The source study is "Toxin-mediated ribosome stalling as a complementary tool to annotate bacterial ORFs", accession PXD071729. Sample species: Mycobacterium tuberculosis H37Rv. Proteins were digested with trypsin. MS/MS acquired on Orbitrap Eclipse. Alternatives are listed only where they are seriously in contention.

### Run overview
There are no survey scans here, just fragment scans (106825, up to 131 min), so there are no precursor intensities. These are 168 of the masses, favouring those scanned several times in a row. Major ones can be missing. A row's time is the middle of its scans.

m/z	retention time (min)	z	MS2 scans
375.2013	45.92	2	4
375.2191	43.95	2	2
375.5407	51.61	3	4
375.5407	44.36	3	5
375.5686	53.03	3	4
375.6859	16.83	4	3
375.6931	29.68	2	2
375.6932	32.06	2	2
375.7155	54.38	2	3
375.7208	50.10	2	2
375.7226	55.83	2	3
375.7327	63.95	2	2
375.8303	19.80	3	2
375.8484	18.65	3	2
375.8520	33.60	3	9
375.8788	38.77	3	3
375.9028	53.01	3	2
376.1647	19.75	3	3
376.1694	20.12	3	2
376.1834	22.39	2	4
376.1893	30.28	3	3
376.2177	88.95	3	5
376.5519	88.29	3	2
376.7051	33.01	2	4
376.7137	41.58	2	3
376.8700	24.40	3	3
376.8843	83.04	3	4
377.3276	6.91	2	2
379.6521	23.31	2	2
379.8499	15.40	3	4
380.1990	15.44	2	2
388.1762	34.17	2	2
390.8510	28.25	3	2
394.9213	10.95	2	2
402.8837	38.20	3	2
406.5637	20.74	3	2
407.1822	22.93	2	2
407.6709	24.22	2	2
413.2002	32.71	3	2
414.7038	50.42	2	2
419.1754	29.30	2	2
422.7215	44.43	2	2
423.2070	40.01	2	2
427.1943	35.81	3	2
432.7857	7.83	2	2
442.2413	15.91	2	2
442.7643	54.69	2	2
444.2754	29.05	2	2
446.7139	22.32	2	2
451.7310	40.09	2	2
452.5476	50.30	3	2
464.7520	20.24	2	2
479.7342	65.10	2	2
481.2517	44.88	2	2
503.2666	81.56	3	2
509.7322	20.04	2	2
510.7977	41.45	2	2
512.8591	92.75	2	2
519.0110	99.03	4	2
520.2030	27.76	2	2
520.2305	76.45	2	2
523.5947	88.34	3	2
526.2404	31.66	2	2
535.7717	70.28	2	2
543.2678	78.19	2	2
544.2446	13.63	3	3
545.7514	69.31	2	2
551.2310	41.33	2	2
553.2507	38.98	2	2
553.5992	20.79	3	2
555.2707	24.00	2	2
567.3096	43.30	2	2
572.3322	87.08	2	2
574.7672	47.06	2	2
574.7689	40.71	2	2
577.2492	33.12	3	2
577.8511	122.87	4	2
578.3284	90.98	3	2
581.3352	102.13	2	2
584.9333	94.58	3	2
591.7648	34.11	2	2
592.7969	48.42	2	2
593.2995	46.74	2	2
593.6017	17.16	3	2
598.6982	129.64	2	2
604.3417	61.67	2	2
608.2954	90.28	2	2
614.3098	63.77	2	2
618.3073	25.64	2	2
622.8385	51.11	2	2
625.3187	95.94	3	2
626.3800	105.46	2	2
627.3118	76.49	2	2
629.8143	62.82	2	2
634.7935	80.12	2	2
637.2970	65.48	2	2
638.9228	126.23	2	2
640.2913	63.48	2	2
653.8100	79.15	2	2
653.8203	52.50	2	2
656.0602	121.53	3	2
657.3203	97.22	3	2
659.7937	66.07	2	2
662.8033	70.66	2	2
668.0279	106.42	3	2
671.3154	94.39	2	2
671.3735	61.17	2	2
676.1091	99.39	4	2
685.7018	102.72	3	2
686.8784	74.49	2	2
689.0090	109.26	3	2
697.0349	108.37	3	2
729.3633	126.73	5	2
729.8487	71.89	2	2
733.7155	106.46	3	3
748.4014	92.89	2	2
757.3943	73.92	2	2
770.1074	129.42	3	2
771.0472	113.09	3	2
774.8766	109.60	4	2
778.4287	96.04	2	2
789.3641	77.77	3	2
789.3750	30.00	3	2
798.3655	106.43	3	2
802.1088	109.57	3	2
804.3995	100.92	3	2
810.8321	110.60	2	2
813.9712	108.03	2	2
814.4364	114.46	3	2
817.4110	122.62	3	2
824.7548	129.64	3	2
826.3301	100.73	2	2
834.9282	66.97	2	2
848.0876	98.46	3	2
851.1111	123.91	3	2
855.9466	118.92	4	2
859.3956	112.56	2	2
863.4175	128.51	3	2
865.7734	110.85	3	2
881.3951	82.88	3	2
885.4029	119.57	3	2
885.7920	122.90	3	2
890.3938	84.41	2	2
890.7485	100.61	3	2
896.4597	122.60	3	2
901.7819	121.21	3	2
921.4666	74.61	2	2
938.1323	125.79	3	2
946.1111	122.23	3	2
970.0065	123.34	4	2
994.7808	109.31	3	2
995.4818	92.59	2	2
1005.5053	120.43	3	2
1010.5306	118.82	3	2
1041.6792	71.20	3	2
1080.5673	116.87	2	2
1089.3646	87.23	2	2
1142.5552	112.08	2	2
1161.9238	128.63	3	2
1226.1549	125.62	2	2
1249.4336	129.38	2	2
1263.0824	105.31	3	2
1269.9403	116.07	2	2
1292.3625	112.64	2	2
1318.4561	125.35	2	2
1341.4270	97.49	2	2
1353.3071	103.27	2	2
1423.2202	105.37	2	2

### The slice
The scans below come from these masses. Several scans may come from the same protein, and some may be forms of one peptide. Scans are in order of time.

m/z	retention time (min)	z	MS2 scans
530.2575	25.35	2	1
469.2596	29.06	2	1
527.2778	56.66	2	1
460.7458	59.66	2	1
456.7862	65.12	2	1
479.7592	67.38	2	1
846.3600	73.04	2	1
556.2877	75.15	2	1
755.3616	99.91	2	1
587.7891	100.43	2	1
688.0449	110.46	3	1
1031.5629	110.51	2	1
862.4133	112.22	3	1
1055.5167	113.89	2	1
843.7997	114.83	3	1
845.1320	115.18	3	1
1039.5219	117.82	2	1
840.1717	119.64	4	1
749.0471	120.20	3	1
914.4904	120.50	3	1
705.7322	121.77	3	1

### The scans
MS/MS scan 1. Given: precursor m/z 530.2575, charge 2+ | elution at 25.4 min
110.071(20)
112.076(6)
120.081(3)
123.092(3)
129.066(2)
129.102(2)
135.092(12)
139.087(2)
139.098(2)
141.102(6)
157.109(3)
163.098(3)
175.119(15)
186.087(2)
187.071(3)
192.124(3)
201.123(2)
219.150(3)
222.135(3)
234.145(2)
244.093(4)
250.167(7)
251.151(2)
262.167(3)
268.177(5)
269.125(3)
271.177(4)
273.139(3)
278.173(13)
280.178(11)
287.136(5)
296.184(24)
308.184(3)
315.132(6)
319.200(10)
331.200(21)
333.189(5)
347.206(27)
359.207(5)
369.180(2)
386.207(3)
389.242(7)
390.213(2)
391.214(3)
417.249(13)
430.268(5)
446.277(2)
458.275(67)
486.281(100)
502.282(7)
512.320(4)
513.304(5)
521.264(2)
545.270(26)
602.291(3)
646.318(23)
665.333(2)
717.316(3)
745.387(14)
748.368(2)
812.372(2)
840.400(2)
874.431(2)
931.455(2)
Candidate sequences:
#1 AGGEVTPDSAR	very strong
Source protein: histidine kinase (Rv3365c, Q93IG6)
Peak annotations: 545.27 is y5, 646.32 is y6, 175.12 is y1, 745.39 is y7, 315.13 is b4, 287.14 is a4, 333.19 is y3, 157.11 is y1-H2O, 273.14 is y5(2+), 186.09 is b3, 931.46 is y9, 874.43 is y8, 129.07 is b2

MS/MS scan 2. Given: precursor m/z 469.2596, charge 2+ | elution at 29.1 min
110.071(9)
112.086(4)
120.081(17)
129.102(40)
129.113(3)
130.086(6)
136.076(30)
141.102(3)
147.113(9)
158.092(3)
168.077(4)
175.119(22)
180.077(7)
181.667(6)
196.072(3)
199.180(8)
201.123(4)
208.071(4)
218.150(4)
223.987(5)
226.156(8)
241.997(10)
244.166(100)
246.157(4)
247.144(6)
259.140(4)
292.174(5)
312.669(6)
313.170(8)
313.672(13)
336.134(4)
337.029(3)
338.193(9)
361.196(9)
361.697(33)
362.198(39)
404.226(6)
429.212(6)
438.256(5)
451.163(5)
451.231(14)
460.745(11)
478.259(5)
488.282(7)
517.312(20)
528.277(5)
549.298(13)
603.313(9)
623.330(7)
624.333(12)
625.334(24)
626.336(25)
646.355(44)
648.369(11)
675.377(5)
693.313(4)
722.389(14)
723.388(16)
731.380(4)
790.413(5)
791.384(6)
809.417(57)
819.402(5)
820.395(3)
Candidate sequences:
#1 KYELQTR	very strong
Source protein: histidine kinase (Rv3365c, Q93IG6)
Peak annotations: 809.42 is y6, 646.36 is y5, 136.08 is immonium Y, 175.12 is y1, 517.31 is y4, 460.75 is p-NH3(2+), 404.23 is y3, 112.09 is immonium R-NH3, 259.14 is y2-NH3, 129.11 is immonium R, 158.09 is y1-NH3

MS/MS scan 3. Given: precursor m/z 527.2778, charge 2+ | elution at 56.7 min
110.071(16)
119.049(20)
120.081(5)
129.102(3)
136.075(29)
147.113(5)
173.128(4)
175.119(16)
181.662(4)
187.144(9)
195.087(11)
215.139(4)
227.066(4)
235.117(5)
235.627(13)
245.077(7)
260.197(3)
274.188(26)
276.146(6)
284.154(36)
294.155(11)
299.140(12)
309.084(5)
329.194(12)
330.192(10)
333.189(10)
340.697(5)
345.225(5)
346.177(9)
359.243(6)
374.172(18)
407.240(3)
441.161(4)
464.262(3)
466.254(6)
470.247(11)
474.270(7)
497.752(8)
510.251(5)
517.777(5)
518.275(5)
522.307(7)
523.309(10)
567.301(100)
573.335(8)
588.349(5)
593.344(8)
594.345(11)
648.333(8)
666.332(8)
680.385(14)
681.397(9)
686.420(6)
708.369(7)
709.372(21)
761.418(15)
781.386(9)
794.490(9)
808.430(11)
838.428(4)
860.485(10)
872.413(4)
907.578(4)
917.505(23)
Candidate sequences:
#1 [-17.0265]-QYVLPHSAR	very strong
Source protein: Uroporphyrinogen decarboxylase (hemE, P9WFE1)
Peak annotations: 567.30 is y5, 284.15 is y5(2+), 136.08 is immonium Y, 374.17 is b3, 110.07 is immonium H, 175.12 is y1, 680.39 is y6, 235.63 is y4(2+), 470.25 is y4, 333.19 is y3, 346.18 is a3, 340.70 is y6(2+), 235.12 is int. PH, 518.28 is p-H2O(2+)
Looks chimeric with: HGVITSADVR, 2+, precursor 527.79. Ions: 195.09 is b2, 274.19 is y2, 294.16 is b3, 407.24 is b4, 648.33 is y6, 761.42 is y7, 781.39 is b8, 860.49 is y8, 917.51 is y9

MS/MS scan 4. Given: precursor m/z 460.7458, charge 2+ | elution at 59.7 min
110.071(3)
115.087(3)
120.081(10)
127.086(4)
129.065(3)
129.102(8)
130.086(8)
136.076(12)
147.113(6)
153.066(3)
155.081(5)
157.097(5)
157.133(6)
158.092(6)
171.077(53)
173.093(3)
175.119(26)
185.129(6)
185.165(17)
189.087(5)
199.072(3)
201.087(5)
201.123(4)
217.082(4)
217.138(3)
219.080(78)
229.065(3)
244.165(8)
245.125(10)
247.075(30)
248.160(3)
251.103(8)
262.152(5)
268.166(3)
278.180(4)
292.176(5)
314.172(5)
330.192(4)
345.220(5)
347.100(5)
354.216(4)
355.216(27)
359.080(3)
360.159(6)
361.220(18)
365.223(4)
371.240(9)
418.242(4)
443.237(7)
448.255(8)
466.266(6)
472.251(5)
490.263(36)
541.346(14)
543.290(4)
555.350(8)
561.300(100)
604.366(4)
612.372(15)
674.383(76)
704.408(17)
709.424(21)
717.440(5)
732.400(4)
Candidate sequences:
#1 TDYGLPVR	strong
Source protein: histidine kinase (Rv3365c, Q93IG6)
Peak annotations: 175.12 is y1, 704.41 is y6, 541.35 is y5, 136.08 is immonium Y, 371.24 is y3, 158.09 is y1-NH3, 189.09 is a2, 217.08 is b2, 354.22 is y3-NH3, 199.07 is b2-H2O
Looks chimeric with: DMLAEVSR, 2+, precursor 460.73. Ions: 247.08 is b2, 262.15 is y2, 360.16 is b3, 361.22 is y3, 490.26 is y4, 561.30 is y5, 674.38 is y6

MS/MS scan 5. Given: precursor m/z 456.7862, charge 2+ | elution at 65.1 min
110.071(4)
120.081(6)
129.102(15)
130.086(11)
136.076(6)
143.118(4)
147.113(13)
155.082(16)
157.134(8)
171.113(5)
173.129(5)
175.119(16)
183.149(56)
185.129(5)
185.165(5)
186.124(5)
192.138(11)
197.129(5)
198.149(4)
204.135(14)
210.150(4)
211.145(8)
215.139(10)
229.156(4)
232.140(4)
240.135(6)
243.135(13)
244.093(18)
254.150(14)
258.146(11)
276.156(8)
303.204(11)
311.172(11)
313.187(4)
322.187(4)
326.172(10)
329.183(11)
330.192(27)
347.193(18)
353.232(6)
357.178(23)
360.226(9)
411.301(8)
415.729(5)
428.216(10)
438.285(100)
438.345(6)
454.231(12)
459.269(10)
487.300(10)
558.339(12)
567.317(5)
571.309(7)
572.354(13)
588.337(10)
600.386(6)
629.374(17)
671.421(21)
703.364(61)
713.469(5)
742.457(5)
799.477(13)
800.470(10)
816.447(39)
Candidate sequences:
#1 LGLAAQLAR	strong
Source protein: Uncharacterized protein Rv2850c (Rv2850c, P9WPR3)
Peak annotations: 629.37 is y6, 175.12 is y1, 799.48 is y8, 558.34 is y5, 487.30 is y4, 742.46 is y7, 171.11 is b2, 143.12 is a2

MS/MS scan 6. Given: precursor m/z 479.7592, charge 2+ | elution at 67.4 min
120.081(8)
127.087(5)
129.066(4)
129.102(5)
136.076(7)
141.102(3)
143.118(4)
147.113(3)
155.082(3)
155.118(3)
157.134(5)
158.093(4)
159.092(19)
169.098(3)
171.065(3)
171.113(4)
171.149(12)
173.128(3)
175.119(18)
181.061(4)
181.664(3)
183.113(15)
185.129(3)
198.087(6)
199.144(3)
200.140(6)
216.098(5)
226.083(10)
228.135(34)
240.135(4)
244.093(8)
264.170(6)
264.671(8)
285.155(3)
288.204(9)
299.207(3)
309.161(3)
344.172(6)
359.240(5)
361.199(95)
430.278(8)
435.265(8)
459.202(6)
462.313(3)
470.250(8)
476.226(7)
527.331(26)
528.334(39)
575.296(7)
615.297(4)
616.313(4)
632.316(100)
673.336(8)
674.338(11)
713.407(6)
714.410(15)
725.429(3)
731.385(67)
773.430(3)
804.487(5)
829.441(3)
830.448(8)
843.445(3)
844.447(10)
Candidate sequences:
#1 GAVVGVDWR	very strong
Source protein: Uroporphyrinogen decarboxylase (hemE, P9WFE1)
Peak annotations: 632.32 is y5, 361.20 is y2, 731.39 is y6, 228.14 is b3, 159.09 is immonium W, 175.12 is y1, 171.15 is int. VV-CO, 830.45 is y7, 575.30 is y4, 476.23 is y3, 459.20 is y3-NH3, 344.17 is y2-NH3, 200.14 is a3, 158.09 is y1-NH3, 171.11 is int. AV, 143.12 is int. AV-CO, 129.07 is b2, 199.14 is int. VV
Looks chimeric with: QDWPAALR, 2+, precursor 478.75. Ions: 244.09 is b2, 288.20 is y2, 359.24 is y3, 430.28 is y4, 527.33 is y5, 713.41 is y6

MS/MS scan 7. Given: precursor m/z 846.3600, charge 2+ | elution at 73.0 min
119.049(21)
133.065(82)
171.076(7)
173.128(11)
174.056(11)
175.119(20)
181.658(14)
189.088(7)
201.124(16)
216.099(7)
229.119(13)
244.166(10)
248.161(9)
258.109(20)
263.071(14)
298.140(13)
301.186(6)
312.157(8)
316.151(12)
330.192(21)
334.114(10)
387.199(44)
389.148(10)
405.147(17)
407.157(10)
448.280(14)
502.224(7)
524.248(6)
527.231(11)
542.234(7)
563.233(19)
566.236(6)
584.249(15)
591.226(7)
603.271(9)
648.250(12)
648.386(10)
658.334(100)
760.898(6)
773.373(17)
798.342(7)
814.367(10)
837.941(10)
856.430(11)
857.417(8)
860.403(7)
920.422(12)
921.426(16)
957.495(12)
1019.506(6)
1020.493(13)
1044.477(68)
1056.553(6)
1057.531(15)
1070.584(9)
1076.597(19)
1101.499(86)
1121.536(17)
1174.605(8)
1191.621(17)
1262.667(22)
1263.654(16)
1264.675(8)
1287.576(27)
Candidate sequences:
#1 AADM[+15.9949]WGPSSDPAWER	very strong
Source protein: Diacylglycerol acyltransferase/mycolyltransferase Ag85B (fbpB, P9WQP1)
Peak annotations: 658.33 is y5, 1101.50 is y10, 1044.48 is y9, 1287.58 is y11, 258.11 is b3, 175.12 is y1, 563.23 is a5, 405.15 is b4, 584.25 is b6-CH4SO, 648.25 is b6, 527.23 is b5-CH4SO, 814.37 is p-CH4SO(2+), 591.23 is b5, 860.40 is y7

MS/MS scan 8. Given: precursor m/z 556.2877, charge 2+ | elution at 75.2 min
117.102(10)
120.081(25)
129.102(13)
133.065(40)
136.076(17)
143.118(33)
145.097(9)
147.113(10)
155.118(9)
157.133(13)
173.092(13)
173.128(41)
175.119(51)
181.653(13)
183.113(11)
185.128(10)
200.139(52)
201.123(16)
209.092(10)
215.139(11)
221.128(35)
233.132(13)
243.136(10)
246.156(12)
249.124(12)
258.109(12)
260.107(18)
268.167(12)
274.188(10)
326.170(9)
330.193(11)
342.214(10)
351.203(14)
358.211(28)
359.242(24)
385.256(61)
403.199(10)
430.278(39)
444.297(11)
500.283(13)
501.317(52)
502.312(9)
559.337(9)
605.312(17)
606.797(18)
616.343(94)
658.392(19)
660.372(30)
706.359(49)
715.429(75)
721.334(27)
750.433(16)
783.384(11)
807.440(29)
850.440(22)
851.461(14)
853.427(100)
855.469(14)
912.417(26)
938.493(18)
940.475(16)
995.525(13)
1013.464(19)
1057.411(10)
Candidate sequences: no peptide assigned

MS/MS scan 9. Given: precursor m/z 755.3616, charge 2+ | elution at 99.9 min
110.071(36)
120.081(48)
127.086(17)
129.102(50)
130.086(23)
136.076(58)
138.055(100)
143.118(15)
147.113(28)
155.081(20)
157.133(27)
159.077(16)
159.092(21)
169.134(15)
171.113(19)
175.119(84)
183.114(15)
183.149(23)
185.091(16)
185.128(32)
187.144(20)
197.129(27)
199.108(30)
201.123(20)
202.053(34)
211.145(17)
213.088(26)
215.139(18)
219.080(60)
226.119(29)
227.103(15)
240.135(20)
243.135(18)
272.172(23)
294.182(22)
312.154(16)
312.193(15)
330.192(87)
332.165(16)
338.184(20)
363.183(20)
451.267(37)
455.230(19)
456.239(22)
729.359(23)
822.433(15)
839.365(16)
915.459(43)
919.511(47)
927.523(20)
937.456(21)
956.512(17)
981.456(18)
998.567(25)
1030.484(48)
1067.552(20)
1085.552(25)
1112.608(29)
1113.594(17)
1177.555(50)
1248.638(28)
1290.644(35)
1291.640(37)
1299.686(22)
Candidate sequences:
#1 AM[+15.9949]IFDSVYDIYR picked at isotope +1	strong
Peak annotations: 175.12 is y1, 219.08 is b2, 136.08 is immonium Y, 1177.56 is y9, 1030.48 is y8, 120.08 is immonium F, 915.46 is y7, 1291.64 is y10 isotope, 451.27 is y3, 1290.64 is y10, 729.36 is y5, 155.08 is b2-CH4SO, 338.18 is y2, 332.17 is b3

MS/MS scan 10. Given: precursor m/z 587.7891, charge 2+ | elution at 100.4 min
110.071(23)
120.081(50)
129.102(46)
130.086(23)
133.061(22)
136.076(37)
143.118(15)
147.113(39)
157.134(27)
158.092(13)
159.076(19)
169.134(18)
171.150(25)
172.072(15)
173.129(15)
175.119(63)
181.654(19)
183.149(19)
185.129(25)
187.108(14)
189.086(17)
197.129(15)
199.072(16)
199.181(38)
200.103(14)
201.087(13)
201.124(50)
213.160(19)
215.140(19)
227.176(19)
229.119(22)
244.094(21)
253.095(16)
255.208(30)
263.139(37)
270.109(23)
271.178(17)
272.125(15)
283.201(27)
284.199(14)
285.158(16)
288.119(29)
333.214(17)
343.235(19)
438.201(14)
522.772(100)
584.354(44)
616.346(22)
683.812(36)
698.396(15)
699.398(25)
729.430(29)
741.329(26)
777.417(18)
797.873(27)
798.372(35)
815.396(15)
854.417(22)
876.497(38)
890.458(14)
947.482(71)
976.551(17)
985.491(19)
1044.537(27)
Candidate sequences: none found

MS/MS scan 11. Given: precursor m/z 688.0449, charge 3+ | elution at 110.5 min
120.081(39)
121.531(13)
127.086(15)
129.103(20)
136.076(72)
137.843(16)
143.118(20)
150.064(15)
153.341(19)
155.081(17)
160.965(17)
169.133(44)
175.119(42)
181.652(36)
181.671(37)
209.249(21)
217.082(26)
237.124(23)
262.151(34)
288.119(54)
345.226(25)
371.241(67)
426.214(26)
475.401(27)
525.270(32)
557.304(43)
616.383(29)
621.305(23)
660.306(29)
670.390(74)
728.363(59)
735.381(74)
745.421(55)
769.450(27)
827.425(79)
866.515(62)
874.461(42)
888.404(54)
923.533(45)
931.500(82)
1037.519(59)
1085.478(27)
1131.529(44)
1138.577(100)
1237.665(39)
Candidate sequences:
#1 AAGVDLDIVADVGPVIADPVR	strong
Source protein: Uroporphyrinogen decarboxylase (hemE, P9WFE1)
Peak annotations: 670.39 is y6, 371.24 is y3, 866.52 is y8, 923.53 is y9, 557.30 is y5, 175.12 is y1
Looks chimeric with: RGPDFSPMLEPVFGADGLR, 3+, precursor 687.68. Ions: 345.23 is y3, 426.21 is b4, 735.38 is y7, 888.40 is b8, 931.50 is y9

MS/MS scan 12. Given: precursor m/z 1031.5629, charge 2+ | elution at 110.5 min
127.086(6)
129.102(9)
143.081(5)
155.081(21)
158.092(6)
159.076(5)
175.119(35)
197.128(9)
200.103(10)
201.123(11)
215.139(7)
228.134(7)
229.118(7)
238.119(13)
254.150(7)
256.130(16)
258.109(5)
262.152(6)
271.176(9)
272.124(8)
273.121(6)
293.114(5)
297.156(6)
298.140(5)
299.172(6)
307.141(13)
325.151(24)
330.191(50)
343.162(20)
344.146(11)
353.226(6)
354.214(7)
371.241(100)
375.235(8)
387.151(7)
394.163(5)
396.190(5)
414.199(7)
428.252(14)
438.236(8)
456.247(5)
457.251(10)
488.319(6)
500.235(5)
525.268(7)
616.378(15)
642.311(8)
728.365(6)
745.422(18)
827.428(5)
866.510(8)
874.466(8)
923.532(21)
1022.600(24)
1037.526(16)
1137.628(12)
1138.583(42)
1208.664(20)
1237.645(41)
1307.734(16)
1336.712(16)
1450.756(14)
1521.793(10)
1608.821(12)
The same neutral mass as scan 11, at another charge and at about the same time. Shared peaks include that scan's y1, y3, y8 and y9.
Candidate sequences:
#1 AAGVDLDIVADVGPVIADPVR	very strong
Source protein: Uroporphyrinogen decarboxylase (hemE, P9WFE1)
Peak annotations: 371.24 is y3, 175.12 is y1, 1022.60 is y10, 923.53 is y9, 1208.66 is y12, 343.16 is int. AGVD, 1307.73 is y13, 1137.63 is y11, 344.15 is int. DLD, 200.10 is b3, 271.18 is a4, 866.51 is y8, 272.12 is int. GVD, 642.31 is b7, 354.21 is y3-NH3, 228.13 is int. AGV, 414.20 is b5, 254.15 is int. VGP, 299.17 is b4, 158.09 is y1-NH3, 396.19 is b5-H2O, 143.08 is b2

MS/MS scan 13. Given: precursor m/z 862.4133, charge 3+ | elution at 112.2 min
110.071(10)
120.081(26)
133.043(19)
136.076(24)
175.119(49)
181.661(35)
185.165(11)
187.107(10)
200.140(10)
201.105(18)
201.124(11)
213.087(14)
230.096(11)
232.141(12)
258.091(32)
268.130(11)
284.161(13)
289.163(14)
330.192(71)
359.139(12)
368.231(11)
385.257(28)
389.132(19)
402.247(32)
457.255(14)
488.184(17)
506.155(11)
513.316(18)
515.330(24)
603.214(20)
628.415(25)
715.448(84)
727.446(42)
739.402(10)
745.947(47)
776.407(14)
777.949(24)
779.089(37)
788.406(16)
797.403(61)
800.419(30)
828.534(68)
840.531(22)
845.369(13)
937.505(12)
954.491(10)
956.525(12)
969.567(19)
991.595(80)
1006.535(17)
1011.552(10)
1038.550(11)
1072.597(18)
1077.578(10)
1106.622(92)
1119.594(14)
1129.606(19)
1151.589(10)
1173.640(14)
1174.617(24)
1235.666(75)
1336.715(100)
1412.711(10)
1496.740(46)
Candidate sequences:
#1 YSMLAAC[+57.0215]FEPDVAC[+57.0215]EITLQPIR picked at isotope +1	strong
Source protein: Uroporphyrinogen decarboxylase (hemE, P9WFE1)
Peak annotations: 175.12 is y1, 727.45 is y6, 385.26 is y3, 120.08 is immonium F, 136.08 is immonium Y, 840.53 is y7, 1129.61 is y9, 969.57 is y8, 133.04 is immonium C(cam), 513.32 is y4, 368.23 is y3-NH3

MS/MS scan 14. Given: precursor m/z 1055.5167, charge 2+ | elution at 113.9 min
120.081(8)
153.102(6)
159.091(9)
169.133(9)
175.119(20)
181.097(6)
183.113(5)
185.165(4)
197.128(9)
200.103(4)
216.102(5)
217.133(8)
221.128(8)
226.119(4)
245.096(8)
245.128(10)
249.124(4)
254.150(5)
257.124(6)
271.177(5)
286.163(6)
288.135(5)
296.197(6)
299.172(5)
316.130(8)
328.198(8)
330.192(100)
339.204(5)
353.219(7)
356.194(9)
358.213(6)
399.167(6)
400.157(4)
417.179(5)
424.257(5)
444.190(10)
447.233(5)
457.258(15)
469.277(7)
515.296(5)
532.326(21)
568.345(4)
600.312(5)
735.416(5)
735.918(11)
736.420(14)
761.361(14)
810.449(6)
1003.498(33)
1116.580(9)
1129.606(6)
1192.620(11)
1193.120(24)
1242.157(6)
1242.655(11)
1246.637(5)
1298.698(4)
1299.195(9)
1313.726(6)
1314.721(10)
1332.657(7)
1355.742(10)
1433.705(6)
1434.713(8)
Candidate sequences:
#1 WETFLTSELPQW[+31.9898]LSANR	strong
Source protein: Diacylglycerol acyltransferase/mycolyltransferase Ag85B (fbpB, P9WQP1)
Peak annotations: 1003.50 is y8, 175.12 is y1, 761.36 is y6-NH3, 444.19 is int. PQW[+31.9898], 159.09 is immonium W, 1116.58 is y9, 316.13 is b2, 1434.71 is y12 isotope, 120.08 is immonium F, 1332.66 is b11, 1433.71 is y12, 399.17 is b3-H2O, 417.18 is b3, 288.14 is a2, 447.23 is y4, 339.20 is int. LPQ

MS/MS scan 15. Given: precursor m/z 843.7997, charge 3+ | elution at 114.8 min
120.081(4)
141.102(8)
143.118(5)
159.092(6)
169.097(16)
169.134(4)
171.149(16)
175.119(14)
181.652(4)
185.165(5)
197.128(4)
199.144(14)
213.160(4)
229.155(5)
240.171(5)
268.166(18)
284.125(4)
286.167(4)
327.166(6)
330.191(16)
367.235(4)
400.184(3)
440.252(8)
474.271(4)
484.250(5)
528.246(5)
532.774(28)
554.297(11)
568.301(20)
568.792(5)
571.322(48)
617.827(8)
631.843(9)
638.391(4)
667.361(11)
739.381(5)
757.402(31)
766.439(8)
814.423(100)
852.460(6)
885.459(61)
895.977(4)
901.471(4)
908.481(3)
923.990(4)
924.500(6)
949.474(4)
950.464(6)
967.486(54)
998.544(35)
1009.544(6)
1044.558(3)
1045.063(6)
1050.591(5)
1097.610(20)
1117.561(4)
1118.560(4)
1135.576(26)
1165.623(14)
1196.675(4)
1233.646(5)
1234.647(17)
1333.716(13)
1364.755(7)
Candidate sequences:
#1 VVPGTALQGNLDPAVVLAGWPAVER	very strong
Source protein: Uroporphyrinogen decarboxylase (hemE, P9WFE1)
Peak annotations: 814.42 is y7, 885.46 is y8, 571.32 is y5, 998.54 is y9, 757.40 is y6, 1097.61 is y10, 268.17 is int. PAV, 169.10 is int. PA, 171.15 is a2, 1165.62 is b12, 199.14 is b2, 175.12 is y1, 1333.72 is b14, 554.30 is y5-NH3, 141.10 is int. PA-CO, 766.44 is b8, 440.25 is int. PGTAL, 1364.76 is y13, 327.17 is int. PGTA, 159.09 is immonium W, 1050.59 is b11, 739.38 is y6-H2O, 185.17 is int. VL-CO, 284.13 is int. DPA, 1196.68 is y11, 367.24 is int. PAVV, 474.27 is y4, 197.13 is int. VP, 286.17 is y5(2+), 638.39 is b7, 169.13 is int. VP-CO, 213.16 is int. VL, 400.18 is int. GNLD

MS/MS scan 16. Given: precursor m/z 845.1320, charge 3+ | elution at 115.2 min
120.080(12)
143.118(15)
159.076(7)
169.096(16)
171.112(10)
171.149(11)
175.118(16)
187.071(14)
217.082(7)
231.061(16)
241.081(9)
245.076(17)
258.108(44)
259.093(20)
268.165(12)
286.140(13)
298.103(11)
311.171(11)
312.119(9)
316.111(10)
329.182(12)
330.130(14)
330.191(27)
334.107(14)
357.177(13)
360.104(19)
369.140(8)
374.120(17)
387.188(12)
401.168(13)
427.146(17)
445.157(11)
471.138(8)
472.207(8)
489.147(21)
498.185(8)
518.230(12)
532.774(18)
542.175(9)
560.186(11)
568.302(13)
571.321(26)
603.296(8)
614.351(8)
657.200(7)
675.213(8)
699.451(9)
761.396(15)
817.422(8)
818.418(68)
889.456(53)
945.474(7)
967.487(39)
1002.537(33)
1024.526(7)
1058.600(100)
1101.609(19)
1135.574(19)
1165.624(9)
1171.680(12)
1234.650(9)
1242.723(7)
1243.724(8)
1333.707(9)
Candidate sequences:
#1 VVPGTALQGNLDPAVVLAGW[+3.9949]PAVER	weak
Source protein: Uroporphyrinogen decarboxylase (hemE, P9WFE1), if the peptide is right
Peak annotations: 818.42 is y7, 889.46 is y8, 1002.54 is y9, 571.32 is y5, 1101.61 is y10, 175.12 is y1, 761.40 is y6, 268.17 is int. PAV, 171.15 is a2, 1165.62 is b12, 1333.71 is b14

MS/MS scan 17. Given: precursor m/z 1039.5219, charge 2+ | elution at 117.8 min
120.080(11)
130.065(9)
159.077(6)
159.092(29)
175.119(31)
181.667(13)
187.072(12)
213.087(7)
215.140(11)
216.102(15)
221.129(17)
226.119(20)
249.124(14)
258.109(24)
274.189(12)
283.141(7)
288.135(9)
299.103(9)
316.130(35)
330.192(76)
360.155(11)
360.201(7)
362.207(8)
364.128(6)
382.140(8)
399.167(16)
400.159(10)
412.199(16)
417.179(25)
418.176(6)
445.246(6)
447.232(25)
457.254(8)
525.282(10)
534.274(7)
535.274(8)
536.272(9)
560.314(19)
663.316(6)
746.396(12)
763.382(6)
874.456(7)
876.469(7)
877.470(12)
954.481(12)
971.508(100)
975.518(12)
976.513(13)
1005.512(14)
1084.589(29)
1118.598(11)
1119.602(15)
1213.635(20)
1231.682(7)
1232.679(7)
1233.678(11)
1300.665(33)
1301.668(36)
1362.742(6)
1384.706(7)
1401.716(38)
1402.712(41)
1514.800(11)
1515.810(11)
Compared with scan 14, the neutral mass is about 31.99 Da lighter. The peaks in common include scan 14's b2, b3, y1 and y4. Shifted by that mass: that scan's y8 to 971.51, y9 to 1084.59, y12 to 1401.72.
Candidate sequences:
#1 WETFLTSELPQWLSANR	very strong
Source protein: Diacylglycerol acyltransferase/mycolyltransferase Ag85B (fbpB, P9WQP1)
Peak annotations: 971.51 is y8, 1402.71 is y12 isotope, 1401.72 is y12, 1301.67 is y11 isotope, 316.13 is b2, 1300.67 is y11, 175.12 is y1, 1084.59 is y9, 159.09 is immonium W, 447.23 is y4, 417.18 is b3, 1213.64 is y10, 226.12 is int. PQ, 560.31 is y5, 221.13 is int. TF-CO, 412.20 is int. PQW, 399.17 is b3-H2O, 249.12 is int. TF, 746.40 is y6, 954.48 is y8-NH3, 120.08 is immonium F, 215.14 is int. LT, 1515.81 is y13 isotope, 1514.80 is y13, 525.28 is int. LPQW, 288.14 is a2, 362.21 is int. TFL, 360.20 is y3, 874.46 is y7, 159.08 is int. SA

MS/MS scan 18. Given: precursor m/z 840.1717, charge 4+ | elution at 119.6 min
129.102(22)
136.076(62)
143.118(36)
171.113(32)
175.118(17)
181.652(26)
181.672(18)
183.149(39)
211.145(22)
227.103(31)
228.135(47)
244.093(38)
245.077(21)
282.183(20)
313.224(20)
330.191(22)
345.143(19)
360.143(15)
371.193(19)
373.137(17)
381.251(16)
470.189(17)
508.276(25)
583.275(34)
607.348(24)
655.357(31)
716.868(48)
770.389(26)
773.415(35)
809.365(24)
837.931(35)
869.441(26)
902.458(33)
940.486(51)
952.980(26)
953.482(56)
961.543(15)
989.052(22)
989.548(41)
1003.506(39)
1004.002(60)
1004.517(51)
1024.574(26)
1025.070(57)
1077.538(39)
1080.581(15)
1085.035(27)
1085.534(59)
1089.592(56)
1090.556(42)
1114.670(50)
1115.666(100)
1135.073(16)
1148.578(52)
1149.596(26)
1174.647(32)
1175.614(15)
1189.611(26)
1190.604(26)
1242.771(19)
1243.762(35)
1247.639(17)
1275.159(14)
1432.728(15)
Candidate sequences:
#1 AGDEPIPEPLAVYTTEEIGQVAHAVDELHTR	very strong
Source protein: histidine kinase (Rv3365c, Q93IG6)
Peak annotations: 136.08 is immonium Y, 1004.00 is y18(2+) isotope, 1085.53 is y19(2+) isotope, 953.48 is y17(2+) isotope, 1148.58 is y10, 940.49 is y8, 716.87 is y13(2+), 1090.56 is b11, 1077.54 is y9, 1003.51 is y18(2+), 244.09 is b3, 837.93 is y15(2+), 773.42 is y14(2+), 583.28 is b6, 902.46 is y16(2+), 655.36 is y5, 1085.04 is y19(2+), 869.44 is y7, 770.39 is y6, 1189.61 is b12, 952.98 is y17(2+), 508.28 is int. PEPLA, 607.35 is int. PEPLAV, 809.37 is b8, 282.18 is int. PLA, 345.14 is a4, 175.12 is y1, 373.14 is b4, 1247.64 is y11, 470.19 is b5, 381.25 is int. PLAV, 360.14 is int. TEE, 1432.73 is y13, 1275.16 is y23(2+)

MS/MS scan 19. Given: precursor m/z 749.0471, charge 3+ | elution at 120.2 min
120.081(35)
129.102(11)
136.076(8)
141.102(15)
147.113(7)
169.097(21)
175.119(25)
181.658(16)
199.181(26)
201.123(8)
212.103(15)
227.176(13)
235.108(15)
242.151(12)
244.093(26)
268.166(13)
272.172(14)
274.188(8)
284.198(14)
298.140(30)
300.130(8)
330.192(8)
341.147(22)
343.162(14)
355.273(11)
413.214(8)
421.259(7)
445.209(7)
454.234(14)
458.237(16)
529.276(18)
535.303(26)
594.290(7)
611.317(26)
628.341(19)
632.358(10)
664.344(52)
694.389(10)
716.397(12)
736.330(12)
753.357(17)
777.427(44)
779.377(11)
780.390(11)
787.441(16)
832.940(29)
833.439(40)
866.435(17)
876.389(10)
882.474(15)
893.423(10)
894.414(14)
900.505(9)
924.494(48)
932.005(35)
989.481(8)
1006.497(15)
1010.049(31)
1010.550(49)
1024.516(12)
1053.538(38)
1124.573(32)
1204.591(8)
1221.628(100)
Candidate sequences:
#1 GTPNELGGANIPAEFLENFVR	very strong
Source protein: Diacylglycerol acyltransferase/mycolyltransferase Ag85B (fbpB, P9WQP1)
Peak annotations: 1221.63 is y10, 664.34 is y5, 924.49 is y7, 777.43 is y6, 1053.54 is y8, 120.08 is immonium F, 1124.57 is y9, 298.14 is int. PAE, 535.30 is y4, 244.09 is int. NE, 611.32 is y10(2+), 175.12 is y1, 341.15 is int. PNE, 169.10 is int. PA, 141.10 is int. PA-CO, 1006.50 is b11-H2O, 212.10 is int. PN, 454.23 is y7-NH3(2+), 1024.52 is b11, 779.38 is b9-H2O, 780.39 is y14-NH3(2+), 1204.59 is y10-NH3, 300.13 is int. GGAN, 274.19 is y2, 421.26 is y3, 445.21 is int. PAEF, 594.29 is b6-H2O

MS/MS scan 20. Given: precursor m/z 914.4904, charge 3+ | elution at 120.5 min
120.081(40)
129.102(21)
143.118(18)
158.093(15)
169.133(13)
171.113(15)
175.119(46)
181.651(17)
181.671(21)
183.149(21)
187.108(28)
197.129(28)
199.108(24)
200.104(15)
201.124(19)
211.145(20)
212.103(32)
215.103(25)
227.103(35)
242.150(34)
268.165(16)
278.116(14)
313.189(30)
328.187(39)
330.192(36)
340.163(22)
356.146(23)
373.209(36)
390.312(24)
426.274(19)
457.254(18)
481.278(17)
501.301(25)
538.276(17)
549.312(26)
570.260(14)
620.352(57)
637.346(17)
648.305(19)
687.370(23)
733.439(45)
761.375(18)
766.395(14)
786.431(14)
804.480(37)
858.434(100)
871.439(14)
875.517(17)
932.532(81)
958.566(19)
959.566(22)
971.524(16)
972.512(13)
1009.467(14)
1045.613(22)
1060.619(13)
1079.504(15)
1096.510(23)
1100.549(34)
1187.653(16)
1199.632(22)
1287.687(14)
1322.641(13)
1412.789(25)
Candidate sequences:
#1 GLAALLSVATGSTETGLVELPLGATEDR	strong
Source protein: Uncharacterized protein Rv2850c (Rv2850c, P9WPR3)
Peak annotations: 858.43 is y8, 175.12 is y1, 1100.55 is y10, 242.15 is b3, 313.19 is b4, 1199.63 is y11, 648.31 is y6, 426.27 is b5, 143.12 is a2, 761.38 is y7, 971.52 is y9, 268.17 is int. PLG, 158.09 is y1-NH3, 171.11 is b2

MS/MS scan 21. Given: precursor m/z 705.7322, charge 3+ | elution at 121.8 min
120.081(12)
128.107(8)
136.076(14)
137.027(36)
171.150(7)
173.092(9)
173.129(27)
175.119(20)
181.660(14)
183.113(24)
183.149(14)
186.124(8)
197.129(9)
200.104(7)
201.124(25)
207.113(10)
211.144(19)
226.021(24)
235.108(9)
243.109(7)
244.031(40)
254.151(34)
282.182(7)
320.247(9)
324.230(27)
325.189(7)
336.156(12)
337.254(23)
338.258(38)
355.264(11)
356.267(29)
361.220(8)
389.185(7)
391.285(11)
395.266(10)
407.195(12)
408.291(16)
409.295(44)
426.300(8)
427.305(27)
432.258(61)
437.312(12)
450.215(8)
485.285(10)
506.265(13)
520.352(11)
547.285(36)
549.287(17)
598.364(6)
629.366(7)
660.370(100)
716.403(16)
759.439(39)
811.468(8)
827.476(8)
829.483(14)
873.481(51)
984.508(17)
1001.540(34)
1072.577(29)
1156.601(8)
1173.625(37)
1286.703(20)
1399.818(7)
Candidate sequences:
#1 VTAYAPLLLTAQNVIDASVR	very strong
Source protein: histidine kinase (Rv3365c, Q93IG6)
Peak annotations: 660.37 is y6, 432.26 is y4, 873.48 is y8, 759.44 is y7, 1173.63 is y11, 547.29 is y5, 1001.54 is y9, 254.15 is b3-H2O, 1072.58 is y10, 324.23 is int. PLL, 173.13 is a2, 201.12 is b2, 183.11 is b2-H2O, 1286.70 is y12, 175.12 is y1, 211.14 is int. PL, 984.51 is y9-NH3, 716.40 is b7, 183.15 is int. PL-CO, 136.08 is immonium Y, 829.48 is b8, 506.27 is b5, 437.31 is int. PLLL, 407.20 is int. TAYA, 336.16 is int. TAY, 207.11 is int. AY-CO, 395.27 is int. APLL, 173.09 is int. TA, 235.11 is int. AY, 361.22 is y3, 811.47 is b8-H2O, 1156.60 is y11-NH3, 200.10 is int. AQ, 282.18 is int. APL, 243.11 is int. QN

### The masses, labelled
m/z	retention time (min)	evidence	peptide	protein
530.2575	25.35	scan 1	AGGEVTPDSAR	histidine kinase (Q93IG6)
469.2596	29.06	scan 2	KYELQTR	histidine kinase (Q93IG6)
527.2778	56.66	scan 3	[-17.0265]-QYVLPHSAR	hemE
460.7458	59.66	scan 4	TDYGLPVR	histidine kinase (Q93IG6)
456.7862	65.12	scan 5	LGLAAQLAR	Rv2850c
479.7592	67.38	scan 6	GAVVGVDWR	hemE
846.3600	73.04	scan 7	AADM[+15.9949]WGPSSDPAWER	fbpB
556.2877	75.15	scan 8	unknown	-
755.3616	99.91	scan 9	AM[+15.9949]IFDSVYDIYR picked at isotope +1	-
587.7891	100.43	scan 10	unknown	-
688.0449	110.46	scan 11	AAGVDLDIVADVGPVIADPVR	hemE
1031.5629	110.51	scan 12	AAGVDLDIVADVGPVIADPVR	hemE
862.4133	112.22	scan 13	YSMLAAC[+57.0215]FEPDVAC[+57.0215]EITLQPIR picked at isotope +1	hemE
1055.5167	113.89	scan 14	WETFLTSELPQW[+31.9898]LSANR	fbpB
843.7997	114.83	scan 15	VVPGTALQGNLDPAVVLAGWPAVER	hemE
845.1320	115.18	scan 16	VVPGTALQGNLDPAVVLAGW[+3.9949]PAVER (only a guess)	hemE, if the peptide is right
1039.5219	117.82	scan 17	WETFLTSELPQWLSANR	fbpB
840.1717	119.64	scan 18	AGDEPIPEPLAVYTTEEIGQVAHAVDELHTR	histidine kinase (Q93IG6)
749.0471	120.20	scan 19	GTPNELGGANIPAEFLENFVR	fbpB
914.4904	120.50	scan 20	GLAALLSVATGSTETGLVELPLGATEDR	Rv2850c
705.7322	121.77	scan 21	VTAYAPLLLTAQNVIDASVR	histidine kinase (Q93IG6)

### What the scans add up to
- Scans 1, 2, 4, 18 and 21: 5 peptides of histidine kinase (Rv3365c, Q93IG6). These scans cover residues 120-126, 165-184, 371-401, 582-592 and 792-799 of its 876 residues.
- Scans 3, 6, 11, 12, 13 and 15: 5 peptides of Uroporphyrinogen decarboxylase (hemE, P9WFE1). These scans cover residues 46-67, 86-106, 221-229, 268-276 and 286-310 of its 357 residues. Scan 16 may belong here too.
- Scans 5 and 20: 2 peptides of Uncharacterized protein Rv2850c (Rv2850c, P9WPR3). These scans cover residues 47-74 and 596-604 of its 629 residues.
- Scans 7, 14, 17 and 19: 3 peptides of Diacylglycerol acyltransferase/mycolyltransferase Ag85B (fbpB, P9WQP1). These scans cover residues 137-153, 216-230 and 254-274 of its 325 residues.